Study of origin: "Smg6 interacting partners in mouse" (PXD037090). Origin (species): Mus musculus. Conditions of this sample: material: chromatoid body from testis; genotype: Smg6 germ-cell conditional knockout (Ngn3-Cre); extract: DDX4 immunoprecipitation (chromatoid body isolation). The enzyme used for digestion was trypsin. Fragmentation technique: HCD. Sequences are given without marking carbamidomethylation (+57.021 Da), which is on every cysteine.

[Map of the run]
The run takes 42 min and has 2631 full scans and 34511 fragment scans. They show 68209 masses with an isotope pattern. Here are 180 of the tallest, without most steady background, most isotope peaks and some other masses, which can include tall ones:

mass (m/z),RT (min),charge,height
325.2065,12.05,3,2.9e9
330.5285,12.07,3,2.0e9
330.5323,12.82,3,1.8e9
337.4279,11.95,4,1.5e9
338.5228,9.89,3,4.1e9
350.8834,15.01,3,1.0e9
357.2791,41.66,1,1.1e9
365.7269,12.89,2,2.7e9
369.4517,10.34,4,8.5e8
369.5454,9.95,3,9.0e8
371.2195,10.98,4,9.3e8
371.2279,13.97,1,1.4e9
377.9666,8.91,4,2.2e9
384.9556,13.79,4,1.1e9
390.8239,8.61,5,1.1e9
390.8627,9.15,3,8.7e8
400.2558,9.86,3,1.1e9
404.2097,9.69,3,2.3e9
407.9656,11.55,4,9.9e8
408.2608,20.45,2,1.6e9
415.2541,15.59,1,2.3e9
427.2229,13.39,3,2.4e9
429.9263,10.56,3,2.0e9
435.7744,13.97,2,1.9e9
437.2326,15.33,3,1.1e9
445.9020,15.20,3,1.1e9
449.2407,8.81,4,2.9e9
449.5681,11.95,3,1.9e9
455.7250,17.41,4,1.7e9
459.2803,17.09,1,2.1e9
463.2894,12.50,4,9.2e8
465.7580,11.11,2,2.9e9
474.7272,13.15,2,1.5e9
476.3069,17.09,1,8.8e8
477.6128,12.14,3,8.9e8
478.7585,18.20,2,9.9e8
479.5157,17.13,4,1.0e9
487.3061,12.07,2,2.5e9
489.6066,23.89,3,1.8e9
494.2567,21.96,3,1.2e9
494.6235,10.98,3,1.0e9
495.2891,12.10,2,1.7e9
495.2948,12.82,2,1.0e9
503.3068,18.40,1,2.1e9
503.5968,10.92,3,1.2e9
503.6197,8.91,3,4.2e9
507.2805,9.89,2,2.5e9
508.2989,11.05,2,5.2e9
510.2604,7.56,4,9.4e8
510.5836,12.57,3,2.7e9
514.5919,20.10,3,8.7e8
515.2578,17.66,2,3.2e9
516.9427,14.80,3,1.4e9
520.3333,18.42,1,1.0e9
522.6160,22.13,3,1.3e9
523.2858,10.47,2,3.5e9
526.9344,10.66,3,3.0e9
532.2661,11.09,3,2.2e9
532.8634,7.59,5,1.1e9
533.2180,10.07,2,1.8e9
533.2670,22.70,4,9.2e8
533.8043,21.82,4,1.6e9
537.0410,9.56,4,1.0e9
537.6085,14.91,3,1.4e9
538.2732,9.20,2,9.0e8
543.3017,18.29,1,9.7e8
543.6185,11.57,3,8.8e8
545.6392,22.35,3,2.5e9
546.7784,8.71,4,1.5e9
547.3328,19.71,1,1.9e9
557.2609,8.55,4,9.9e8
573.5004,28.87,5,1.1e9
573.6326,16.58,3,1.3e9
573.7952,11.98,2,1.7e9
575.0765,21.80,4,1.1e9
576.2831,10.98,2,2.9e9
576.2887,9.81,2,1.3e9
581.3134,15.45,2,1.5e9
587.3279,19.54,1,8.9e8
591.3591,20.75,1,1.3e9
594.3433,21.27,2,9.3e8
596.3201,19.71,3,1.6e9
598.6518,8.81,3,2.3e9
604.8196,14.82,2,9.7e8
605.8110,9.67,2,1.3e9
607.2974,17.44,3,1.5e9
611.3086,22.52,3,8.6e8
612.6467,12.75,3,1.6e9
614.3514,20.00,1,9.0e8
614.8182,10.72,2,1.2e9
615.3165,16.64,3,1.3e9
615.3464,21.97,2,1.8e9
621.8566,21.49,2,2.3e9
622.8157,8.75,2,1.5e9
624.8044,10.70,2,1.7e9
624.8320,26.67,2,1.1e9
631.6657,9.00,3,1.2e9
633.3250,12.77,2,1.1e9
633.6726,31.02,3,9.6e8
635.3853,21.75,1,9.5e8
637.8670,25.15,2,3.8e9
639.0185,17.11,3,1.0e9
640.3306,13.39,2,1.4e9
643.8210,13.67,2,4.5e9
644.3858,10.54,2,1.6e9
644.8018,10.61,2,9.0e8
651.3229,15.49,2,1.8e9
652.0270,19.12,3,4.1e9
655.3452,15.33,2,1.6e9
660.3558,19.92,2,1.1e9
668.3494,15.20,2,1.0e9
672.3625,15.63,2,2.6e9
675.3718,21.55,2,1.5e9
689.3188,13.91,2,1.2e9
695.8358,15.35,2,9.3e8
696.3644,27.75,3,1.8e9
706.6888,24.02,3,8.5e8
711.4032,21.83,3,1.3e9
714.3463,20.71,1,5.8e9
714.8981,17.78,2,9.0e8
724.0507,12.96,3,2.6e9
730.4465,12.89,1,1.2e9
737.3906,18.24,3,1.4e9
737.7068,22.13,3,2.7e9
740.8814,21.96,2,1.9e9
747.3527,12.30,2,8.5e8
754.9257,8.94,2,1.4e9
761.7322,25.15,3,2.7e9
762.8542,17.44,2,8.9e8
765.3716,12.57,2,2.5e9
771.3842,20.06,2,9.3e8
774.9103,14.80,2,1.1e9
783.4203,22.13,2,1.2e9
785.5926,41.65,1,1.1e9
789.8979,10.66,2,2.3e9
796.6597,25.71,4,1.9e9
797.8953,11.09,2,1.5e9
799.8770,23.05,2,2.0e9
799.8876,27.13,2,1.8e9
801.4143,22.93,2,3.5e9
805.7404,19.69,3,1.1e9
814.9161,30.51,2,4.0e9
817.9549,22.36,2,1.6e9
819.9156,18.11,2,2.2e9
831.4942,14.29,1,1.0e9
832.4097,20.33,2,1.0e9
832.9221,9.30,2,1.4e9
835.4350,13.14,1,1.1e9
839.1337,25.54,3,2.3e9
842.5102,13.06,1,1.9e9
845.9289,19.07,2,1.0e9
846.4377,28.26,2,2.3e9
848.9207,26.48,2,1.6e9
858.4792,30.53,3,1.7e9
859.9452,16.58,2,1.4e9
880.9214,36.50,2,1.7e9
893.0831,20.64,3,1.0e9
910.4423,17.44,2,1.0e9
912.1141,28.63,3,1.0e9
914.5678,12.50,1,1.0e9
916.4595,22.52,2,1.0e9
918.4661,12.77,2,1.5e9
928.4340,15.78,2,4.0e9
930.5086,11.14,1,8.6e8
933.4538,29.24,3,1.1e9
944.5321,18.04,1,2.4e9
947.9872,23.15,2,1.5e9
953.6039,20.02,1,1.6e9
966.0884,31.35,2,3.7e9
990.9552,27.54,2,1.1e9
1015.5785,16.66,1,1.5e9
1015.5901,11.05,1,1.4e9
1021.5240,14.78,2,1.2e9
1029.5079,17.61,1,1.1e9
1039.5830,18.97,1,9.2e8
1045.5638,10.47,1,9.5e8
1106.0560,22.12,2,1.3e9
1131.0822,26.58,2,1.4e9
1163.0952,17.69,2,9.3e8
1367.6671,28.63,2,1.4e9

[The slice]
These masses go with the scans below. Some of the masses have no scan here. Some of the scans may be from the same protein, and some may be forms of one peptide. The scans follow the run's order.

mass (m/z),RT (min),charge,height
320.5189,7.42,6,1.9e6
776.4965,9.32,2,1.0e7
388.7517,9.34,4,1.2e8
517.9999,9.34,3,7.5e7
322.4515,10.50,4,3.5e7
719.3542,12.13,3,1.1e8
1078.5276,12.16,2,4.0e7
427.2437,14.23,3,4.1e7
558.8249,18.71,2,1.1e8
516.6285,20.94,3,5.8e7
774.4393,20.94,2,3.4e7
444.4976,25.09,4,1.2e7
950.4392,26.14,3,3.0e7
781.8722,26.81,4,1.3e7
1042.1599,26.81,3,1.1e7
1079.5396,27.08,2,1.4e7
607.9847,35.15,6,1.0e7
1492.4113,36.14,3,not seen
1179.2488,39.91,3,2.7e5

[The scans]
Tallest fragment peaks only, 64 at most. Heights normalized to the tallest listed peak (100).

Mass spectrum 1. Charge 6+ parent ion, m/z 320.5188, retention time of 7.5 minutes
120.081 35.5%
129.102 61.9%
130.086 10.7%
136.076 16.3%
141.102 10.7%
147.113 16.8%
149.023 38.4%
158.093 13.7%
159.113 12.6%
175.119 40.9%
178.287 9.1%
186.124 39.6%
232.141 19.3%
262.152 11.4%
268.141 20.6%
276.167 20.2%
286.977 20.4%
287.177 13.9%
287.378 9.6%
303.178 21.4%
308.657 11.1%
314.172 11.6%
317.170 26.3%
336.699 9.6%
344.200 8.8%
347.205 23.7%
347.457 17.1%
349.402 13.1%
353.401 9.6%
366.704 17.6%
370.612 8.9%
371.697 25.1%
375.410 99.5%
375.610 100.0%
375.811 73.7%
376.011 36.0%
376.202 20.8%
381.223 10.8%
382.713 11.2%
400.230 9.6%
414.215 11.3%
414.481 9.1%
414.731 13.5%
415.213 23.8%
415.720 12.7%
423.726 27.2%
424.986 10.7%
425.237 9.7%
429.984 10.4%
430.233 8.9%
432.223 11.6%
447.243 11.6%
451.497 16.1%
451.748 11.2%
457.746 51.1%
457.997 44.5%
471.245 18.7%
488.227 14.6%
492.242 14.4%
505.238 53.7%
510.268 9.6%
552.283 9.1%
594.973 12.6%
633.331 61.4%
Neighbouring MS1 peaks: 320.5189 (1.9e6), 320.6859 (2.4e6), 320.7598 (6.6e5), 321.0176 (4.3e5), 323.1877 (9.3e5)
Peaks accounted for: nothing assigned
Candidate: unidentified

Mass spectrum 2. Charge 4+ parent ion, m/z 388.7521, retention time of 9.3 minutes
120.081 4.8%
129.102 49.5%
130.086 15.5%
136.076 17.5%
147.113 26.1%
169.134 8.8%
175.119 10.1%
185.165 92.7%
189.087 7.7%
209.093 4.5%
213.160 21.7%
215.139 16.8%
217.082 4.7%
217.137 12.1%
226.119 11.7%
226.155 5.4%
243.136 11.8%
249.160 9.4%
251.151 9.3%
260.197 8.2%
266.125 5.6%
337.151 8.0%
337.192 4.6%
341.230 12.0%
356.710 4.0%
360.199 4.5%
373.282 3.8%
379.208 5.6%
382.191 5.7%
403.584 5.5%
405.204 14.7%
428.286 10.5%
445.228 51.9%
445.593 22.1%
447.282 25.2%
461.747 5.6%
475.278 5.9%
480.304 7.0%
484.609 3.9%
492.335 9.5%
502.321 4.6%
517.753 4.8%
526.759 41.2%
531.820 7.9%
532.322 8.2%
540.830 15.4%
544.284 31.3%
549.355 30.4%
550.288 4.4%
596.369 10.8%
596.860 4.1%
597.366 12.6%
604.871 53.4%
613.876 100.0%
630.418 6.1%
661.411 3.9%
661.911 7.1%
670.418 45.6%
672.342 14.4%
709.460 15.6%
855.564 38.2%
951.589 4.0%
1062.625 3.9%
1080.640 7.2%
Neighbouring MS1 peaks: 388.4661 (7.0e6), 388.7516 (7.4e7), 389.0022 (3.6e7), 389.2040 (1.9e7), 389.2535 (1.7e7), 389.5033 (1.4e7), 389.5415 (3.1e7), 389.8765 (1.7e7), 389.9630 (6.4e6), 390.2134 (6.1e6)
Peaks accounted for: [(147.11, "y1 +K"), (260.20, "y2 +I"), (373.28, "y3 +L"), (502.32, "y4 +E"), (630.42, "y5 +K"), (855.56, "y7 +PK"), (428.29, "y7²⁺"), (492.34, "y8²⁺ +K"), (549.36, "y9²⁺ +N"), (613.88, "y10²⁺ +E"), (670.42, "y11²⁺ +I"), (447.28, "y11³⁺"), (480.30, "y12³⁺ +V"), (213.16, "b2 +IV"), (129.10, "y1-H2O"), (130.09, "y1-NH3"), (604.87, "y10-H2O²⁺"), (661.41, "y11-H2O²⁺"), (661.91, "y11-NH3²⁺"), (185.17, "a2"), (226.16, "int. KP"), (709.46, "int. PKKELI")]
Candidate: IVIENKPKKELIK
Confidence: very strong

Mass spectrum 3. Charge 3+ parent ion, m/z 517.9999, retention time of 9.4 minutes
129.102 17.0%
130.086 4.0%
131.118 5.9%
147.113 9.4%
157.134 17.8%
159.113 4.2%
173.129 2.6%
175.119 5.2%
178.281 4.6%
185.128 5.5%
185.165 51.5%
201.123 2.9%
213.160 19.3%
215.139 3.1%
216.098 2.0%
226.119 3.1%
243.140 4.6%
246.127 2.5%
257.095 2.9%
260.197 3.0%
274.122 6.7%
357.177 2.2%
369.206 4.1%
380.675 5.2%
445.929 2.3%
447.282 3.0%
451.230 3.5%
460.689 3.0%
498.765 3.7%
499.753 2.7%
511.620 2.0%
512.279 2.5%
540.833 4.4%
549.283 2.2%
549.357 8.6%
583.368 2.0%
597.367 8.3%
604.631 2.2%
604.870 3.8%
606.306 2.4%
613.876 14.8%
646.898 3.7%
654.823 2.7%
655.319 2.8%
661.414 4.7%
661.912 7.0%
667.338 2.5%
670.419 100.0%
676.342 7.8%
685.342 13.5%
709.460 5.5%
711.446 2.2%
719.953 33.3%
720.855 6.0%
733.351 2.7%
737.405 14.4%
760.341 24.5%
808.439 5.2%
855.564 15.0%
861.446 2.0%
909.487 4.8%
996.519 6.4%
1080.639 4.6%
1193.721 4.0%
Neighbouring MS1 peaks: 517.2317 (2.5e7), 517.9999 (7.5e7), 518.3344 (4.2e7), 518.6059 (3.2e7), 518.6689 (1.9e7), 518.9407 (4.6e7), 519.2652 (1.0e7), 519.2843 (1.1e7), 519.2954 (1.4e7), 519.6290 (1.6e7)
Same neutral mass as scan 2, in a different charge state and at about the same time. Shared peaks include that scan's b2, y1, y2, y7, y9²⁺, y10²⁺, y11²⁺ and y11³⁺.
Peaks accounted for: [(147.11, "y1 +K"), (260.20, "y2 +I"), (855.56, "y7"), (549.36, "y9²⁺ +NK"), (613.88, "y10²⁺ +E"), (670.42, "y11²⁺ +I"), (447.28, "y11³⁺"), (719.95, "y12²⁺ +V"), (213.16, "b2 +IV"), (646.90, "b11²⁺"), (129.10, "y1-H2O"), (130.09, "y1-NH3"), (604.87, "y10-H2O²⁺"), (661.41, "y11-H2O²⁺"), (661.91, "y11-NH3²⁺"), (711.45, "y12-NH3²⁺"), (185.17, "a2"), (357.18, "int. IEN"), (709.46, "int. PKKELI")]
Candidate: IVIENKPKKELIK
Confidence: very strong

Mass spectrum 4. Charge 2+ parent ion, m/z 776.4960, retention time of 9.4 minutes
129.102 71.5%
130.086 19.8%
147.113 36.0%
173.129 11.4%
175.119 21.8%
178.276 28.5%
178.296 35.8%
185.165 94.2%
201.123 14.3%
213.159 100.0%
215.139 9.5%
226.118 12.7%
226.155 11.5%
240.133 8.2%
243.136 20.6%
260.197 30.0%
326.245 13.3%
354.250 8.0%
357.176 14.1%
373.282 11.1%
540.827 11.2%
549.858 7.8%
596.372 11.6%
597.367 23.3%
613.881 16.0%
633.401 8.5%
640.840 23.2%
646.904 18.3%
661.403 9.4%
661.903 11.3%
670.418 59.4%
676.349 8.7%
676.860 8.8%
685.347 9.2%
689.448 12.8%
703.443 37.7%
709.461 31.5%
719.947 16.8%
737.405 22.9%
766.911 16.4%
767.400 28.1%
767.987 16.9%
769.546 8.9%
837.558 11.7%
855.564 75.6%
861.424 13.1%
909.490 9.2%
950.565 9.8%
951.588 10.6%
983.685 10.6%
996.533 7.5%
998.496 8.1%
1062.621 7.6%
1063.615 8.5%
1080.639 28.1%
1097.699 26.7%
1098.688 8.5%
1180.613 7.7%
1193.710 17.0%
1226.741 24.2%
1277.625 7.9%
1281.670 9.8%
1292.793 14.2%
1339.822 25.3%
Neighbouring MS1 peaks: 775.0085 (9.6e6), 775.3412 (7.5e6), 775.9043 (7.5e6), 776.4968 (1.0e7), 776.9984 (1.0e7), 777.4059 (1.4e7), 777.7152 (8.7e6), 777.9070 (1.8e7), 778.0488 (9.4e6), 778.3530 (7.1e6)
The same neutral mass as scan 3, at another charge and at about the same time. Shared peaks include scan 3's b2, b11²⁺, y1, y2, y7, y10²⁺, y11²⁺ and y12²⁺.
Peaks accounted for: [(147.11, "y1 +K"), (260.20, "y2 +I"), (373.28, "y3 +L"), (855.56, "y7"), (1097.70, "y9 +NK"), (1226.74, "y10 +E"), (613.88, "y10²⁺"), (1339.82, "y11 +I"), (670.42, "y11²⁺"), (719.95, "y12²⁺ +V"), (213.16, "b2 +IV"), (326.25, "b3 +I"), (1292.79, "b11"), (646.90, "b11²⁺"), (703.44, "b12²⁺ +I"), (129.10, "y1-H2O"), (130.09, "y1-NH3"), (837.56, "y7-H2O"), (661.40, "y11-H2O²⁺"), (661.90, "y11-NH3²⁺"), (185.17, "a2"), (767.99, "parent-NH3²⁺"), (226.16, "int. KP"), (354.25, "int. KPK"), (357.18, "int. IEN"), (596.37, "int. PKKEL"), (709.46, "int. PKKELI")]
Candidate: IVIENKPKKELIK
Confidence: very strong

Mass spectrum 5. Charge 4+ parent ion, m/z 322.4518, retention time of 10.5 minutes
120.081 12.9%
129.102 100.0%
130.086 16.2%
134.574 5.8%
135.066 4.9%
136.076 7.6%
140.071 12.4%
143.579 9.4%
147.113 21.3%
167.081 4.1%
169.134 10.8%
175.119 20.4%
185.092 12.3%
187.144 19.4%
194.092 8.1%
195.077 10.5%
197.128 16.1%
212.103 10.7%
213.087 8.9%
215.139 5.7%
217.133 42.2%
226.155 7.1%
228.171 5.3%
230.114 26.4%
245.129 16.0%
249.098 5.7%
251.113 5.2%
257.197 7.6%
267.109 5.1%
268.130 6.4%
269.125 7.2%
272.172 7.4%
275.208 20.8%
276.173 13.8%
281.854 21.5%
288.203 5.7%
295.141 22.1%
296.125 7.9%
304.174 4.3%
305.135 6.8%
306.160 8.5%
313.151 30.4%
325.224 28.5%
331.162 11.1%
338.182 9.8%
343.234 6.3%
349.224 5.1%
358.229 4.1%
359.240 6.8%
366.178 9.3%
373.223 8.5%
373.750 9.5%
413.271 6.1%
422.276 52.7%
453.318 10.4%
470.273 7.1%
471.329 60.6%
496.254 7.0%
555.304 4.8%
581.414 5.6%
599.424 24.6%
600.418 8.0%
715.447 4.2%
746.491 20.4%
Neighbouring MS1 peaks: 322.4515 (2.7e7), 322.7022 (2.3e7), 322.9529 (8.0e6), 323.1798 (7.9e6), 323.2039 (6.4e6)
Peaks accounted for: [(147.11, "y1 +K"), (275.21, "y2 +K"), (471.33, "y4 +PV"), (599.42, "y5 +K"), (746.49, "y6 +F"), (373.75, "y6²⁺"), (422.28, "y7²⁺ +P"), (281.85, "y7³⁺"), (230.11, "b2 +QT"), (331.16, "b3 +T"), (129.10, "y1-H2O"), (130.09, "y1-NH3"), (257.20, "y2-H2O"), (453.32, "y4-H2O"), (212.10, "b2-H2O"), (213.09, "b2-NH3"), (313.15, "b3-H2O"), (325.22, "int. KPV"), (373.22, "int. PFK"), (470.27, "int. PFKP"), (120.08, "immonium F")]
Candidate: QTTLPFKPVKK
Confidence: very strong

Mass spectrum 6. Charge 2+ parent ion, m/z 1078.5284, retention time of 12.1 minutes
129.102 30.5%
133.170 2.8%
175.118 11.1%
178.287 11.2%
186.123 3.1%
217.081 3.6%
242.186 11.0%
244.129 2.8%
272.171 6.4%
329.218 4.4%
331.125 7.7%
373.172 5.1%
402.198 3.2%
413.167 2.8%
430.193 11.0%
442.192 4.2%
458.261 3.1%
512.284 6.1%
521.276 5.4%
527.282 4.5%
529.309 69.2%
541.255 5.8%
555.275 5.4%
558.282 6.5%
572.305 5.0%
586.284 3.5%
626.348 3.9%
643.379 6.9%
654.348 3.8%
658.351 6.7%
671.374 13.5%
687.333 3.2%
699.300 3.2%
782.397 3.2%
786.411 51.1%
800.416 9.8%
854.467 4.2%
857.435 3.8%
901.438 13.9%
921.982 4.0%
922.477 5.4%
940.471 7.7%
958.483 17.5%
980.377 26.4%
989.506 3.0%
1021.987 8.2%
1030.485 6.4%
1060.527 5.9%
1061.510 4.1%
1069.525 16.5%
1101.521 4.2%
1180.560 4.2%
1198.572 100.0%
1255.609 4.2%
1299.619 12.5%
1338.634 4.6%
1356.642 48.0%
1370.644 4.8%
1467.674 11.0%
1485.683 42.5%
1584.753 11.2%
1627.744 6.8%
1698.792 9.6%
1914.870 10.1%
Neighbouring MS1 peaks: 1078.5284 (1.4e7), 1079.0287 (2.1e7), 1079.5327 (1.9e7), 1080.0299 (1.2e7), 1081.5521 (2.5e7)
Peaks accounted for: [(175.12, "y1 +R"), (529.31, "y5"), (658.35, "y6 +E"), (786.41, "y8 +GA"), (901.44, "y9 +D"), (1030.49, "y10 +E"), (1101.52, "y11 +A"), (1198.57, "y12 +P"), (1299.62, "y13 +T"), (1356.64, "y14 +G"), (1485.68, "y15 +E"), (1584.75, "y16 +V"), (1698.79, "y17 +N"), (1914.87, "y19 +SE"), (1021.99, "y20²⁺ +K"), (242.19, "b2 +IK"), (329.22, "b3 +S"), (458.26, "b4 +E"), (572.31, "b5 +N"), (671.37, "b6 +V"), (800.42, "b7 +E"), (857.44, "b8 +G"), (958.48, "b9 +T"), (1255.61, "b12 +PAE"), (1370.64, "b13 +D"), (1627.74, "b16 +GAE"), (512.28, "y5-NH3"), (1180.56, "y12-H2O"), (1338.63, "y14-H2O"), (1467.67, "y15-H2O"), (555.28, "b5-NH3"), (654.35, "b6-NH3"), (940.47, "b9-H2O"), (643.38, "a6"), (1069.53, "parent-H2O²⁺"), (217.08, "int. SE"), (331.13, "int. SEN"), (413.17, "int. PAED"), (430.19, "int. SENV")]
Candidate: IKSENVEGTPAEDGAEPGSLR
Confidence: very strong

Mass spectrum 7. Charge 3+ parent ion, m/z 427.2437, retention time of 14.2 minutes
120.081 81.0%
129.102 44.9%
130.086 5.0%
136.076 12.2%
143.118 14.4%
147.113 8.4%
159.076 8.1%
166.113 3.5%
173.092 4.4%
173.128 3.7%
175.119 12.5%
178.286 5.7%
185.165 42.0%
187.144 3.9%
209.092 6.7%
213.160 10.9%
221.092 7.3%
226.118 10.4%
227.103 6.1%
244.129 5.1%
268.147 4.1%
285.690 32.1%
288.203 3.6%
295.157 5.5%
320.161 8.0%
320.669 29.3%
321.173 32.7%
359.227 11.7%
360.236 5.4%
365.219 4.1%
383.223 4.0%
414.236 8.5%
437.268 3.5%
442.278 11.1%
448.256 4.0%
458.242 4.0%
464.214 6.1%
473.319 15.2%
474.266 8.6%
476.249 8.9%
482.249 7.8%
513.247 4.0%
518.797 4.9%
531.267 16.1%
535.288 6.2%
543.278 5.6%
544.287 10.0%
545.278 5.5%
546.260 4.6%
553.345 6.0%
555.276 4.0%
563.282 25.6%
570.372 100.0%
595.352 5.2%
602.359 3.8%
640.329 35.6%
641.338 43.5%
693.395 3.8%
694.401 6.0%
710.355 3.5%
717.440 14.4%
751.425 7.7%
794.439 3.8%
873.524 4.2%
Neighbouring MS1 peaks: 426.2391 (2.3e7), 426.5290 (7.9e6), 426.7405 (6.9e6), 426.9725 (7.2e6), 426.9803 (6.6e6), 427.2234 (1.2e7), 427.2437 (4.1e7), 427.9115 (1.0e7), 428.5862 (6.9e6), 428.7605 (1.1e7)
Peaks accounted for: [(147.11, "y1 +K"), (360.24, "y3 +RG"), (473.32, "y4 +L"), (570.37, "y5 +P"), (285.69, "y5²⁺"), (717.44, "y6 +F"), (359.23, "y6²⁺"), (873.52, "y8 +GV"), (437.27, "y8²⁺"), (518.80, "y9²⁺ +Y"), (244.13, "b2 +DK"), (464.21, "b4 +YG"), (563.28, "b5 +V"), (710.36, "b6 +F"), (129.10, "y1-H2O"), (130.09, "y1-NH3"), (553.35, "y5-NH3"), (226.12, "b2-H2O"), (227.10, "b2-NH3"), (545.28, "b5-H2O"), (546.26, "b5-NH3"), (535.29, "a5"), (221.09, "int. YG"), (320.16, "int. YGV"), (448.26, "int. KYGV"), (120.08, "immonium F"), (136.08, "immonium Y")]
Candidate: DKYGVFPLRGK
Confidence: very strong

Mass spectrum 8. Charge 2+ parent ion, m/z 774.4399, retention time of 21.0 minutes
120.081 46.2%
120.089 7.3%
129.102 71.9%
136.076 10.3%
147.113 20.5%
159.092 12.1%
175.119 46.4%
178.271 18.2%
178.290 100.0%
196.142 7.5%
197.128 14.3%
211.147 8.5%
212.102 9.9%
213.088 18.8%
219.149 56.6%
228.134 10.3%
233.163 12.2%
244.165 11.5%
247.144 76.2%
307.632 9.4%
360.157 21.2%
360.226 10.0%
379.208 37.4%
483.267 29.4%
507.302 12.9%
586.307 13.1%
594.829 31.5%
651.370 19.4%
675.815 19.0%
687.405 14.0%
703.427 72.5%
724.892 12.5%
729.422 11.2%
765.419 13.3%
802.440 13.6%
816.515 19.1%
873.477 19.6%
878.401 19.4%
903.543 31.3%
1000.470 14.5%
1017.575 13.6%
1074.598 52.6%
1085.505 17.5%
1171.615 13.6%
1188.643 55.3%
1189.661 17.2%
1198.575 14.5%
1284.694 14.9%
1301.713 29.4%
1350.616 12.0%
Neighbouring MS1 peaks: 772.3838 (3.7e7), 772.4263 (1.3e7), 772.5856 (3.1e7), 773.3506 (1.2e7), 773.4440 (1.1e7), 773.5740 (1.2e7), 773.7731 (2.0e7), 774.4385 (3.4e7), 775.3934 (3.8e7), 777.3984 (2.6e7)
Peaks accounted for: [(175.12, "y1 +R"), (379.21, "y3 +GF"), (507.30, "y4 +K"), (703.43, "y6 +PV"), (816.52, "y7 +L"), (903.54, "y8 +S"), (1017.58, "y9 +N"), (1074.60, "y10 +G"), (1188.64, "y11 +N"), (594.83, "y11²⁺"), (1301.71, "y12 +L"), (651.37, "y12²⁺"), (724.89, "y13²⁺ +F"), (247.14, "b2 +VF"), (360.23, "b3 +L"), (1171.62, "y11-NH3"), (586.31, "y11-NH3²⁺"), (1284.69, "y12-NH3"), (219.15, "a2"), (765.42, "parent-H2O²⁺"), (197.13, "int. PV"), (228.13, "int. LN"), (120.08, "immonium F")]
Candidate: VFLNGNSLPVKGFR
Confidence: very strong

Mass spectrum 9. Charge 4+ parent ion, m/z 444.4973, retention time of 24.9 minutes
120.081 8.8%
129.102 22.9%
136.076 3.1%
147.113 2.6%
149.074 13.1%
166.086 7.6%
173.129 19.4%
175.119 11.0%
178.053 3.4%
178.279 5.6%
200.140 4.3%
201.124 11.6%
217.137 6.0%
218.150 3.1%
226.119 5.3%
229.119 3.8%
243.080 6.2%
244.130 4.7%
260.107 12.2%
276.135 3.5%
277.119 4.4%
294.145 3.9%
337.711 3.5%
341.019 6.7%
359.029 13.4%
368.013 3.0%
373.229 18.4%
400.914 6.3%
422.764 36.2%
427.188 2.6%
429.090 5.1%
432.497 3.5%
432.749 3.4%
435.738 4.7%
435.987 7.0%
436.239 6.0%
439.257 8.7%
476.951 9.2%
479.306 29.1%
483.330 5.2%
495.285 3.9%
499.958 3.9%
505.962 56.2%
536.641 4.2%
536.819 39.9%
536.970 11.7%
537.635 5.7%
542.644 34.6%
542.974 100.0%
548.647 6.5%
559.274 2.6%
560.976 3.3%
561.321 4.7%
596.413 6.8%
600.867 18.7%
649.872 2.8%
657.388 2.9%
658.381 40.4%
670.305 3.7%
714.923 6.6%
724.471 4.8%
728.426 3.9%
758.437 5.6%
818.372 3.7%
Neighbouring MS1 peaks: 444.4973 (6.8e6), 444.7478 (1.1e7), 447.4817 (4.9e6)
Peaks accounted for: [(175.12, "y1 +R"), (337.71, "y5²⁺"), (373.23, "y6²⁺ +A"), (422.76, "y7²⁺ +V"), (479.31, "y8²⁺ +I"), (536.82, "y9²⁺ +D"), (600.87, "y10²⁺ +K"), (400.91, "y10³⁺"), (658.38, "y11²⁺ +D"), (439.26, "y11³⁺"), (714.92, "y12²⁺ +L"), (476.95, "y12³⁺"), (758.44, "y13²⁺ +S"), (505.96, "y13³⁺"), (548.65, "y14³⁺ +Q"), (260.11, "b2 +MQ"), (818.37, "b7"), (657.39, "y5-NH3"), (728.43, "y6-NH3"), (649.87, "y11-NH3²⁺"), (243.08, "b2-NH3"), (173.13, "int. SL-CO"), (201.12, "int. SL"), (229.12, "int. LD"), (244.13, "int. DK")]
Candidate: MQSLDKDIVALMVRR
Confidence: very strong

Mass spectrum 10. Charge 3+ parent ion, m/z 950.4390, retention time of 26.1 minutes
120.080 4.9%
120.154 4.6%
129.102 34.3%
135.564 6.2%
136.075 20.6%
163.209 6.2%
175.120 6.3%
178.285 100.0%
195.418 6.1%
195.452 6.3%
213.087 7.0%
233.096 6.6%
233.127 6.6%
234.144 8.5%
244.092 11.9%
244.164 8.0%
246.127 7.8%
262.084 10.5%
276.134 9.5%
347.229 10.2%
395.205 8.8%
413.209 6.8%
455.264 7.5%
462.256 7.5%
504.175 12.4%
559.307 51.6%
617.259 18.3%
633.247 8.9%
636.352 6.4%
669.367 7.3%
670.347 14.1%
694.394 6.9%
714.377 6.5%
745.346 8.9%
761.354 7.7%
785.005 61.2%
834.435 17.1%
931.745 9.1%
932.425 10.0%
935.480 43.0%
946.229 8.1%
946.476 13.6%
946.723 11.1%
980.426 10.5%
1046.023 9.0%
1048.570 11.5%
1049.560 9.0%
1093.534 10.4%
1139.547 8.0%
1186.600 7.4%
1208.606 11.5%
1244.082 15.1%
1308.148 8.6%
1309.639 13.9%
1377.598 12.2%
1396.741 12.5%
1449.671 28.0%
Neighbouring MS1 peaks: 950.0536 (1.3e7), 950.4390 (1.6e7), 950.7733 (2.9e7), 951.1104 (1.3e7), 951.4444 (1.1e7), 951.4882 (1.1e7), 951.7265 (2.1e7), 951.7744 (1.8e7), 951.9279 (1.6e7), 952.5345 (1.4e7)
Peaks accounted for: [(234.14, "y2 +SK"), (347.23, "y3 +L"), (462.26, "y4 +D"), (559.31, "y5 +P"), (834.44, "y7 +FQ"), (935.48, "y8 +T"), (1048.57, "y9 +I"), (1208.61, "y10 +C"), (1309.64, "y11 +T"), (244.09, "b3 +AGD"), (504.18, "b5 +ME"), (617.26, "b6 +L"), (745.35, "b7 +K"), (1377.60, "b13"), (129.10, "y1-H2O"), (633.25, "int. PFSGED"), (120.08, "immonium F"), (136.08, "immonium Y")]
Candidate: AGDMELKPFSGEDYTCITFQPDLSK
Confidence: very strong

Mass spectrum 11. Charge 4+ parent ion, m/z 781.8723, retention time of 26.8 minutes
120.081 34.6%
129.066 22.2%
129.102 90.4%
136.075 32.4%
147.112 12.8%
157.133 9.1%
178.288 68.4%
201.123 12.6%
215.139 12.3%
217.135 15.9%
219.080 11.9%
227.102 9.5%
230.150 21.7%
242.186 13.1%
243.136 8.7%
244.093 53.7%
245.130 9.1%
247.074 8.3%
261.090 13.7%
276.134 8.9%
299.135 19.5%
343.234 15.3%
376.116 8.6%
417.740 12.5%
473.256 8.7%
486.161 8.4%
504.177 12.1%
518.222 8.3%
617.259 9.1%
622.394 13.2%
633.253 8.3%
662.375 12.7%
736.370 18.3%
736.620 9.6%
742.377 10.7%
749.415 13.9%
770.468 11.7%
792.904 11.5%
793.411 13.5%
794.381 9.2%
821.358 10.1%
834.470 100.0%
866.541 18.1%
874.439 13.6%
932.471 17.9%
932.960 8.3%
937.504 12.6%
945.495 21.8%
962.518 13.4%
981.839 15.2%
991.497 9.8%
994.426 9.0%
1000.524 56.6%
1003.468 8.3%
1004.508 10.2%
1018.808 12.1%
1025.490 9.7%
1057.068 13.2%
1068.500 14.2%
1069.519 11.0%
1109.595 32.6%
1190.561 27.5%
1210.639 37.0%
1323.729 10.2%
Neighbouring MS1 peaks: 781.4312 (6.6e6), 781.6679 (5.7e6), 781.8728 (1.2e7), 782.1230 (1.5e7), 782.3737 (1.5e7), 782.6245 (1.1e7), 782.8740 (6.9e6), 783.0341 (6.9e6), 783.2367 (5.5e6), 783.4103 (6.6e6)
Against scan 10, the neutral mass is about 275.16 Da heavier. Shared peaks include scan 10's b3, b5 and b6. Moved by the same mass: that scan's y3 to 622.39 (y5 here), y5 to 834.47 (y7 here), y7 to 1109.60 (y9 here), y8 to 1210.64 (y10 here), y9 to 1323.73 (y11 here).
Peaks accounted for: [(147.11, "y1 +K"), (622.39, "y5"), (834.47, "y7 +PD"), (417.74, "y7²⁺"), (1109.60, "y9 +FQ"), (1210.64, "y10 +T"), (1323.73, "y11 +I"), (662.38, "y11²⁺"), (742.38, "y12²⁺ +C"), (792.90, "y13²⁺ +T"), (874.44, "y14²⁺ +Y"), (1068.50, "y18²⁺"), (1190.56, "y20²⁺ +PF"), (129.07, "b2 +AG"), (244.09, "b3 +D"), (504.18, "b5 +ME"), (617.26, "b6 +L"), (821.36, "b15²⁺"), (129.10, "y1-H2O"), (945.50, "y8-NH3"), (473.26, "y8-NH3²⁺"), (486.16, "b5-H2O"), (201.12, "int. LS"), (215.14, "int. IT"), (217.14, "int. PF-CO"), (219.08, "int. DM-CO"), (242.19, "int. LK"), (243.14, "int. EL"), (245.13, "int. PF"), (247.07, "int. DM"), (261.09, "int. ME"), (276.13, "int. FQ"), (376.12, "int. DME"), (518.22, "int. PFSGE"), (633.25, "int. PFSGED"), (120.08, "immonium F"), (136.08, "immonium Y"), (793.41, "y13²⁺ isotope")]
Candidate: AGDMELKPFSGEDYTCITFQPDLSKFK
Confidence: very strong

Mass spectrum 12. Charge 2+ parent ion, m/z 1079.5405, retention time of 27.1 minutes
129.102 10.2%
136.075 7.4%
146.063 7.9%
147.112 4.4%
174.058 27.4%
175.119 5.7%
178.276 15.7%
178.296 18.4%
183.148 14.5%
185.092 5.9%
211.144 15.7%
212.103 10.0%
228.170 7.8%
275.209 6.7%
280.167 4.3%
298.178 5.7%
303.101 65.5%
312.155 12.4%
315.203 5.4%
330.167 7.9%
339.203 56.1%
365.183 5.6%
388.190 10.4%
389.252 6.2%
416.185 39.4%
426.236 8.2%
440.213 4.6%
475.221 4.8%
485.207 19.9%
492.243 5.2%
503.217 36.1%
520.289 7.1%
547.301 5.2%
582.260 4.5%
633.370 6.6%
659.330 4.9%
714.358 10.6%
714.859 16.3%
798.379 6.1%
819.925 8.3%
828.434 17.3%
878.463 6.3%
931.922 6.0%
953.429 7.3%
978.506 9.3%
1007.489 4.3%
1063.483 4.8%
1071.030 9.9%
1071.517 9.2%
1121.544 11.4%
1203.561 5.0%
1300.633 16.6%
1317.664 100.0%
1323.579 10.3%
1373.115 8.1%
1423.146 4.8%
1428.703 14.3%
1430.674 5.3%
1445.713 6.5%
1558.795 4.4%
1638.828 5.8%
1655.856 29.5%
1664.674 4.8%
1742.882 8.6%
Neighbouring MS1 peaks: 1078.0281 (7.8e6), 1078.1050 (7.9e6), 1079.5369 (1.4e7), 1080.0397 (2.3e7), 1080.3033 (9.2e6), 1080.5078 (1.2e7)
Peaks accounted for: [(147.11, "y1 +K"), (275.21, "y2 +K"), (389.25, "y3 +N"), (520.29, "y4 +M"), (633.37, "y5 +L"), (878.46, "y7 +NM"), (1007.49, "y8 +E"), (1121.54, "y9 +N"), (1317.66, "y11 +PV"), (659.33, "y11²⁺"), (1445.71, "y12 +Q"), (1558.80, "y13 +L"), (1655.86, "y14 +P"), (828.43, "y14²⁺"), (1742.88, "y15 +S"), (174.06, "b1 +[Acetyl]-M"), (303.10, "b2 +E"), (416.19, "b3 +L"), (503.22, "b4 +S"), (129.10, "y1-H2O"), (1300.63, "y11-NH3"), (1428.70, "y12-NH3"), (714.36, "y12-H2O²⁺"), (714.86, "y12-NH3²⁺"), (1638.83, "y14-NH3"), (819.93, "y14-NH3²⁺"), (485.21, "b4-H2O"), (582.26, "b5-H2O"), (146.06, "a1"), (388.19, "a3"), (475.22, "a4"), (1071.03, "parent-NH3²⁺"), (183.15, "int. PL-CO"), (185.09, "int. SP"), (211.14, "int. PL"), (280.17, "int. LSP-H2O"), (298.18, "int. LSP"), (312.16, "int. ELS-H2O"), (330.17, "int. ELS"), (339.20, "int. PLQ"), (426.24, "int. SPLQ"), (440.21, "int. PVNE")]
Candidate: [Acetyl]-MELSPLQPVNENMLMNKK
Confidence: very strong

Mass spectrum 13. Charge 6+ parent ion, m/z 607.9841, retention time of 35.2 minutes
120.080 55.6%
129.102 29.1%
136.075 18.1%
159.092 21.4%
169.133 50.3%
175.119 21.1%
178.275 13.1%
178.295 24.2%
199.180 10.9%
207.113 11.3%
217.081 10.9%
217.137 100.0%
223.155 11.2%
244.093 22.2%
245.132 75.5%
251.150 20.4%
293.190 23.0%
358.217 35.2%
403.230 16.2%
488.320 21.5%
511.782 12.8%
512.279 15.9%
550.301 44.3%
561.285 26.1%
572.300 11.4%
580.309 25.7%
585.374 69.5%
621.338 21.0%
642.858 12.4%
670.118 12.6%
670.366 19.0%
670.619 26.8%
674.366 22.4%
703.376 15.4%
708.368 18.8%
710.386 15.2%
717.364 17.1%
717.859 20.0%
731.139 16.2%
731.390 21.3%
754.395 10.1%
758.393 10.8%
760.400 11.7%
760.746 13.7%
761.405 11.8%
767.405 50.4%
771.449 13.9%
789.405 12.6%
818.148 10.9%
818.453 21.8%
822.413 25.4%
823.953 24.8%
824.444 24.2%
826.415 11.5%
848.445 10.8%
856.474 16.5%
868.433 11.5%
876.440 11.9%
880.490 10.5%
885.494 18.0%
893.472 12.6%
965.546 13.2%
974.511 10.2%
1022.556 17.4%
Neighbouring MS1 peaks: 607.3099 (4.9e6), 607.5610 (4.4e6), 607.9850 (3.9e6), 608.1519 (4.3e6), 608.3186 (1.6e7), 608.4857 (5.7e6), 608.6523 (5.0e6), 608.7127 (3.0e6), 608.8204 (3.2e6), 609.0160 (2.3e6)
Peaks accounted for: [(175.12, "y1 +R"), (488.32, "y4 +SLL"), (585.37, "y5 +P"), (293.19, "y5²⁺"), (771.45, "y6 +W"), (885.49, "y7 +N"), (1022.56, "y8 +H"), (511.78, "y8²⁺"), (580.31, "y9²⁺ +H"), (710.39, "y11²⁺ +FI"), (767.41, "y12²⁺ +N"), (823.95, "y13²⁺ +I"), (880.49, "y14²⁺ +L"), (965.55, "y16²⁺ +GL"), (856.47, "y22³⁺"), (245.13, "b2 +IM"), (358.22, "b3 +I"), (758.39, "y12-H2O²⁺"), (572.30, "b5-H2O"), (217.14, "a2"), (217.08, "int. TD"), (244.09, "int. DQ"), (120.08, "immonium F"), (159.09, "immonium W")]
Candidate: IMIMTDQDQDGSHIKGLLINFIHHNWPSLLR
Confidence: very strong
Likely co-fragmented peptide: HIYFITGETKDQVANSAFVER, charge 4, m/z 607.06; its peaks: b2 251.15, y3 403.23, y4 550.30, b4 561.29, y5 621.34, b5 674.37, y6 708.37, y7 822.41

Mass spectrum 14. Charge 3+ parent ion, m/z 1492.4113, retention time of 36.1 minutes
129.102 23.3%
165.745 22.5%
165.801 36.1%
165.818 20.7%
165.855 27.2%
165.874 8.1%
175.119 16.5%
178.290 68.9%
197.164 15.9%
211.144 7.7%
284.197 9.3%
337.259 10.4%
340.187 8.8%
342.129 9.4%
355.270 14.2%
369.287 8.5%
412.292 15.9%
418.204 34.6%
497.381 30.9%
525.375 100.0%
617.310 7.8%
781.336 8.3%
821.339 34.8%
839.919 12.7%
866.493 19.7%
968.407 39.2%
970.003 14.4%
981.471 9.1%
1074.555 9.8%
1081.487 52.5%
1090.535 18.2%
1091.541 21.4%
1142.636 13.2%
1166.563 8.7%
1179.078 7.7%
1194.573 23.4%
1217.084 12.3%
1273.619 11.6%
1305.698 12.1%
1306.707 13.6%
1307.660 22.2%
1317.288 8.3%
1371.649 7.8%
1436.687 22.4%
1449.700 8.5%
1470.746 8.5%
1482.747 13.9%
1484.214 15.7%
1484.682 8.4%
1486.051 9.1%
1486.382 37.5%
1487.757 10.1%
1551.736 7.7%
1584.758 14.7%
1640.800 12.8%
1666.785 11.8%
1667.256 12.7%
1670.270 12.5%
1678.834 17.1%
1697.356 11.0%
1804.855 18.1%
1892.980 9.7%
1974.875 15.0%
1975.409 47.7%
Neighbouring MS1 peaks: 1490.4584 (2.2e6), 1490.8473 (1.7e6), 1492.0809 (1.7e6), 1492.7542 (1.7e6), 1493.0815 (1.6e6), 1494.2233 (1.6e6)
Peaks accounted for: [(175.12, "y1 +R"), (418.20, "y3 +NE"), (821.34, "y7"), (968.41, "y8 +F"), (1081.49, "y9 +L"), (1194.57, "y10 +I"), (1307.66, "y11 +L"), (1436.69, "y12 +E"), (1678.83, "y14 +NK"), (839.92, "y14²⁺"), (970.00, "y16²⁺ +FI"), (1166.56, "y19²⁺ +YN[Deamidated]D"), (1217.08, "y20²⁺ +T"), (1273.62, "y21²⁺ +L"), (1666.79, "y28²⁺"), (1804.86, "y30²⁺ +YL"), (1975.41, "y33²⁺ +PED"), (355.27, "b3 +KLL"), (412.29, "b4 +G"), (525.38, "b5 +L"), (866.49, "b8 +PED"), (1142.64, "b10 +YL"), (1305.70, "b11 +Y"), (1640.80, "b28²⁺"), (1697.36, "b29²⁺ +I"), (1484.21, "y25-NH3²⁺"), (337.26, "b3-H2O"), (497.38, "a5"), (1486.05, "parent-H2O³⁺"), (1486.38, "parent-NH3³⁺"), (211.14, "int. LP"), (284.20, "int. LLG"), (340.19, "int. LPE"), (342.13, "int. PED"), (781.34, "int. PEDYLY"), (1306.71, "b11 isotope")]
Candidate: KLLGLPEDYLYGQSTSYLTYN[Deamidated]DFINKELILFSNSDNER with an M+1 precursor
Confidence: strong

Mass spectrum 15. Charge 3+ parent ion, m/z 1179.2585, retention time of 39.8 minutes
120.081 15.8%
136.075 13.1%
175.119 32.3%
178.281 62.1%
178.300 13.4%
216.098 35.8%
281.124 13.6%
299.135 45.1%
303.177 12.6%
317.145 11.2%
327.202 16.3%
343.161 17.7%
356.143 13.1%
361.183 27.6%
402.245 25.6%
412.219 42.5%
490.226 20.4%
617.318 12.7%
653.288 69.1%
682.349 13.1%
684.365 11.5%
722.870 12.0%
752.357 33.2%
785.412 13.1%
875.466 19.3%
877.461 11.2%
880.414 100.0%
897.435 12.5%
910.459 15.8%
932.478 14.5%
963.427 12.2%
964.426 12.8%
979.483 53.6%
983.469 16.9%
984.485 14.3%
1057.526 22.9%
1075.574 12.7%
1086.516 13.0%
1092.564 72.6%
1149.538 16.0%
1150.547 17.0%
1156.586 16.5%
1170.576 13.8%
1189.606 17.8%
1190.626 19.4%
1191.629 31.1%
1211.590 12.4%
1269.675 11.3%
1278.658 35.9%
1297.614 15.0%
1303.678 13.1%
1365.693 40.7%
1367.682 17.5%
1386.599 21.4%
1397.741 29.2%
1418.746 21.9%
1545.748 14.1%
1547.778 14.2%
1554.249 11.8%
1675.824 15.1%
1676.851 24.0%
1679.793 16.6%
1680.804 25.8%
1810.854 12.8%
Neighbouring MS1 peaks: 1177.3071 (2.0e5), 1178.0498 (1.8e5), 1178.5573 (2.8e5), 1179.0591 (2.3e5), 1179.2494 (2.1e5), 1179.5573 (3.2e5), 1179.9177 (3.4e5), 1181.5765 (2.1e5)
Peaks accounted for: nothing assigned
Candidate: no peptide assigned

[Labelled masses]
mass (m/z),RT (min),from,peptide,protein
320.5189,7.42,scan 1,no label,-
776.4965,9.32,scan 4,IVIENKPKKELIK,Top2a
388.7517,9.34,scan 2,IVIENKPKKELIK,Top2a
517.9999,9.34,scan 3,IVIENKPKKELIK,Top2a
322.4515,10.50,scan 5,QTTLPFKPVKK,Top2a
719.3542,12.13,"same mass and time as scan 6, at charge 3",IKSENVEGTPAEDGAEPGSLR,Top2a
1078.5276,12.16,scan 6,IKSENVEGTPAEDGAEPGSLR,Top2a
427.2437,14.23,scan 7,DKYGVFPLRGK,Top2a
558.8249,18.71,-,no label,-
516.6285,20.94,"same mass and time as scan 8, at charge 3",VFLNGNSLPVKGFR,Top2a
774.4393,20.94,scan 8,VFLNGNSLPVKGFR,Top2a
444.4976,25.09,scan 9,MQSLDKDIVALMVRR,Top2a
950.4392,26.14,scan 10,AGDMELKPFSGEDYTCITFQPDLSK,Top2a
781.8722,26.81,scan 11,AGDMELKPFSGEDYTCITFQPDLSKFK,Top2a
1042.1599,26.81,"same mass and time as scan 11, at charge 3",AGDMELKPFSGEDYTCITFQPDLSKFK,Top2a
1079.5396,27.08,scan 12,[Acetyl]-MELSPLQPVNENMLMNKK,Top2a
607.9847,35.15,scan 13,IMIMTDQDQDGSHIKGLLINFIHHNWPSLLR,Top2a
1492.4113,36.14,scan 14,KLLGLPEDYLYGQSTSYLTYN[Deamidated]DFINKELILFSNSDNER with an M+1 precursor,Top2a
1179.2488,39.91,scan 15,no label,-

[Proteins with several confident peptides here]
- Scans 2, 3, 4, 5, 6, 7, 8, 9, 10, 11, 12, 13 and 14: 11 peptides of DNA topoisomerase 2-alpha (Top2a, Q01320). These scans cover residues 1-18, 200-241, 254-267, 478-488, 535-565, 675-712, 1062-1074, 1237-1257 and 1273-1283 of its 1528 residues.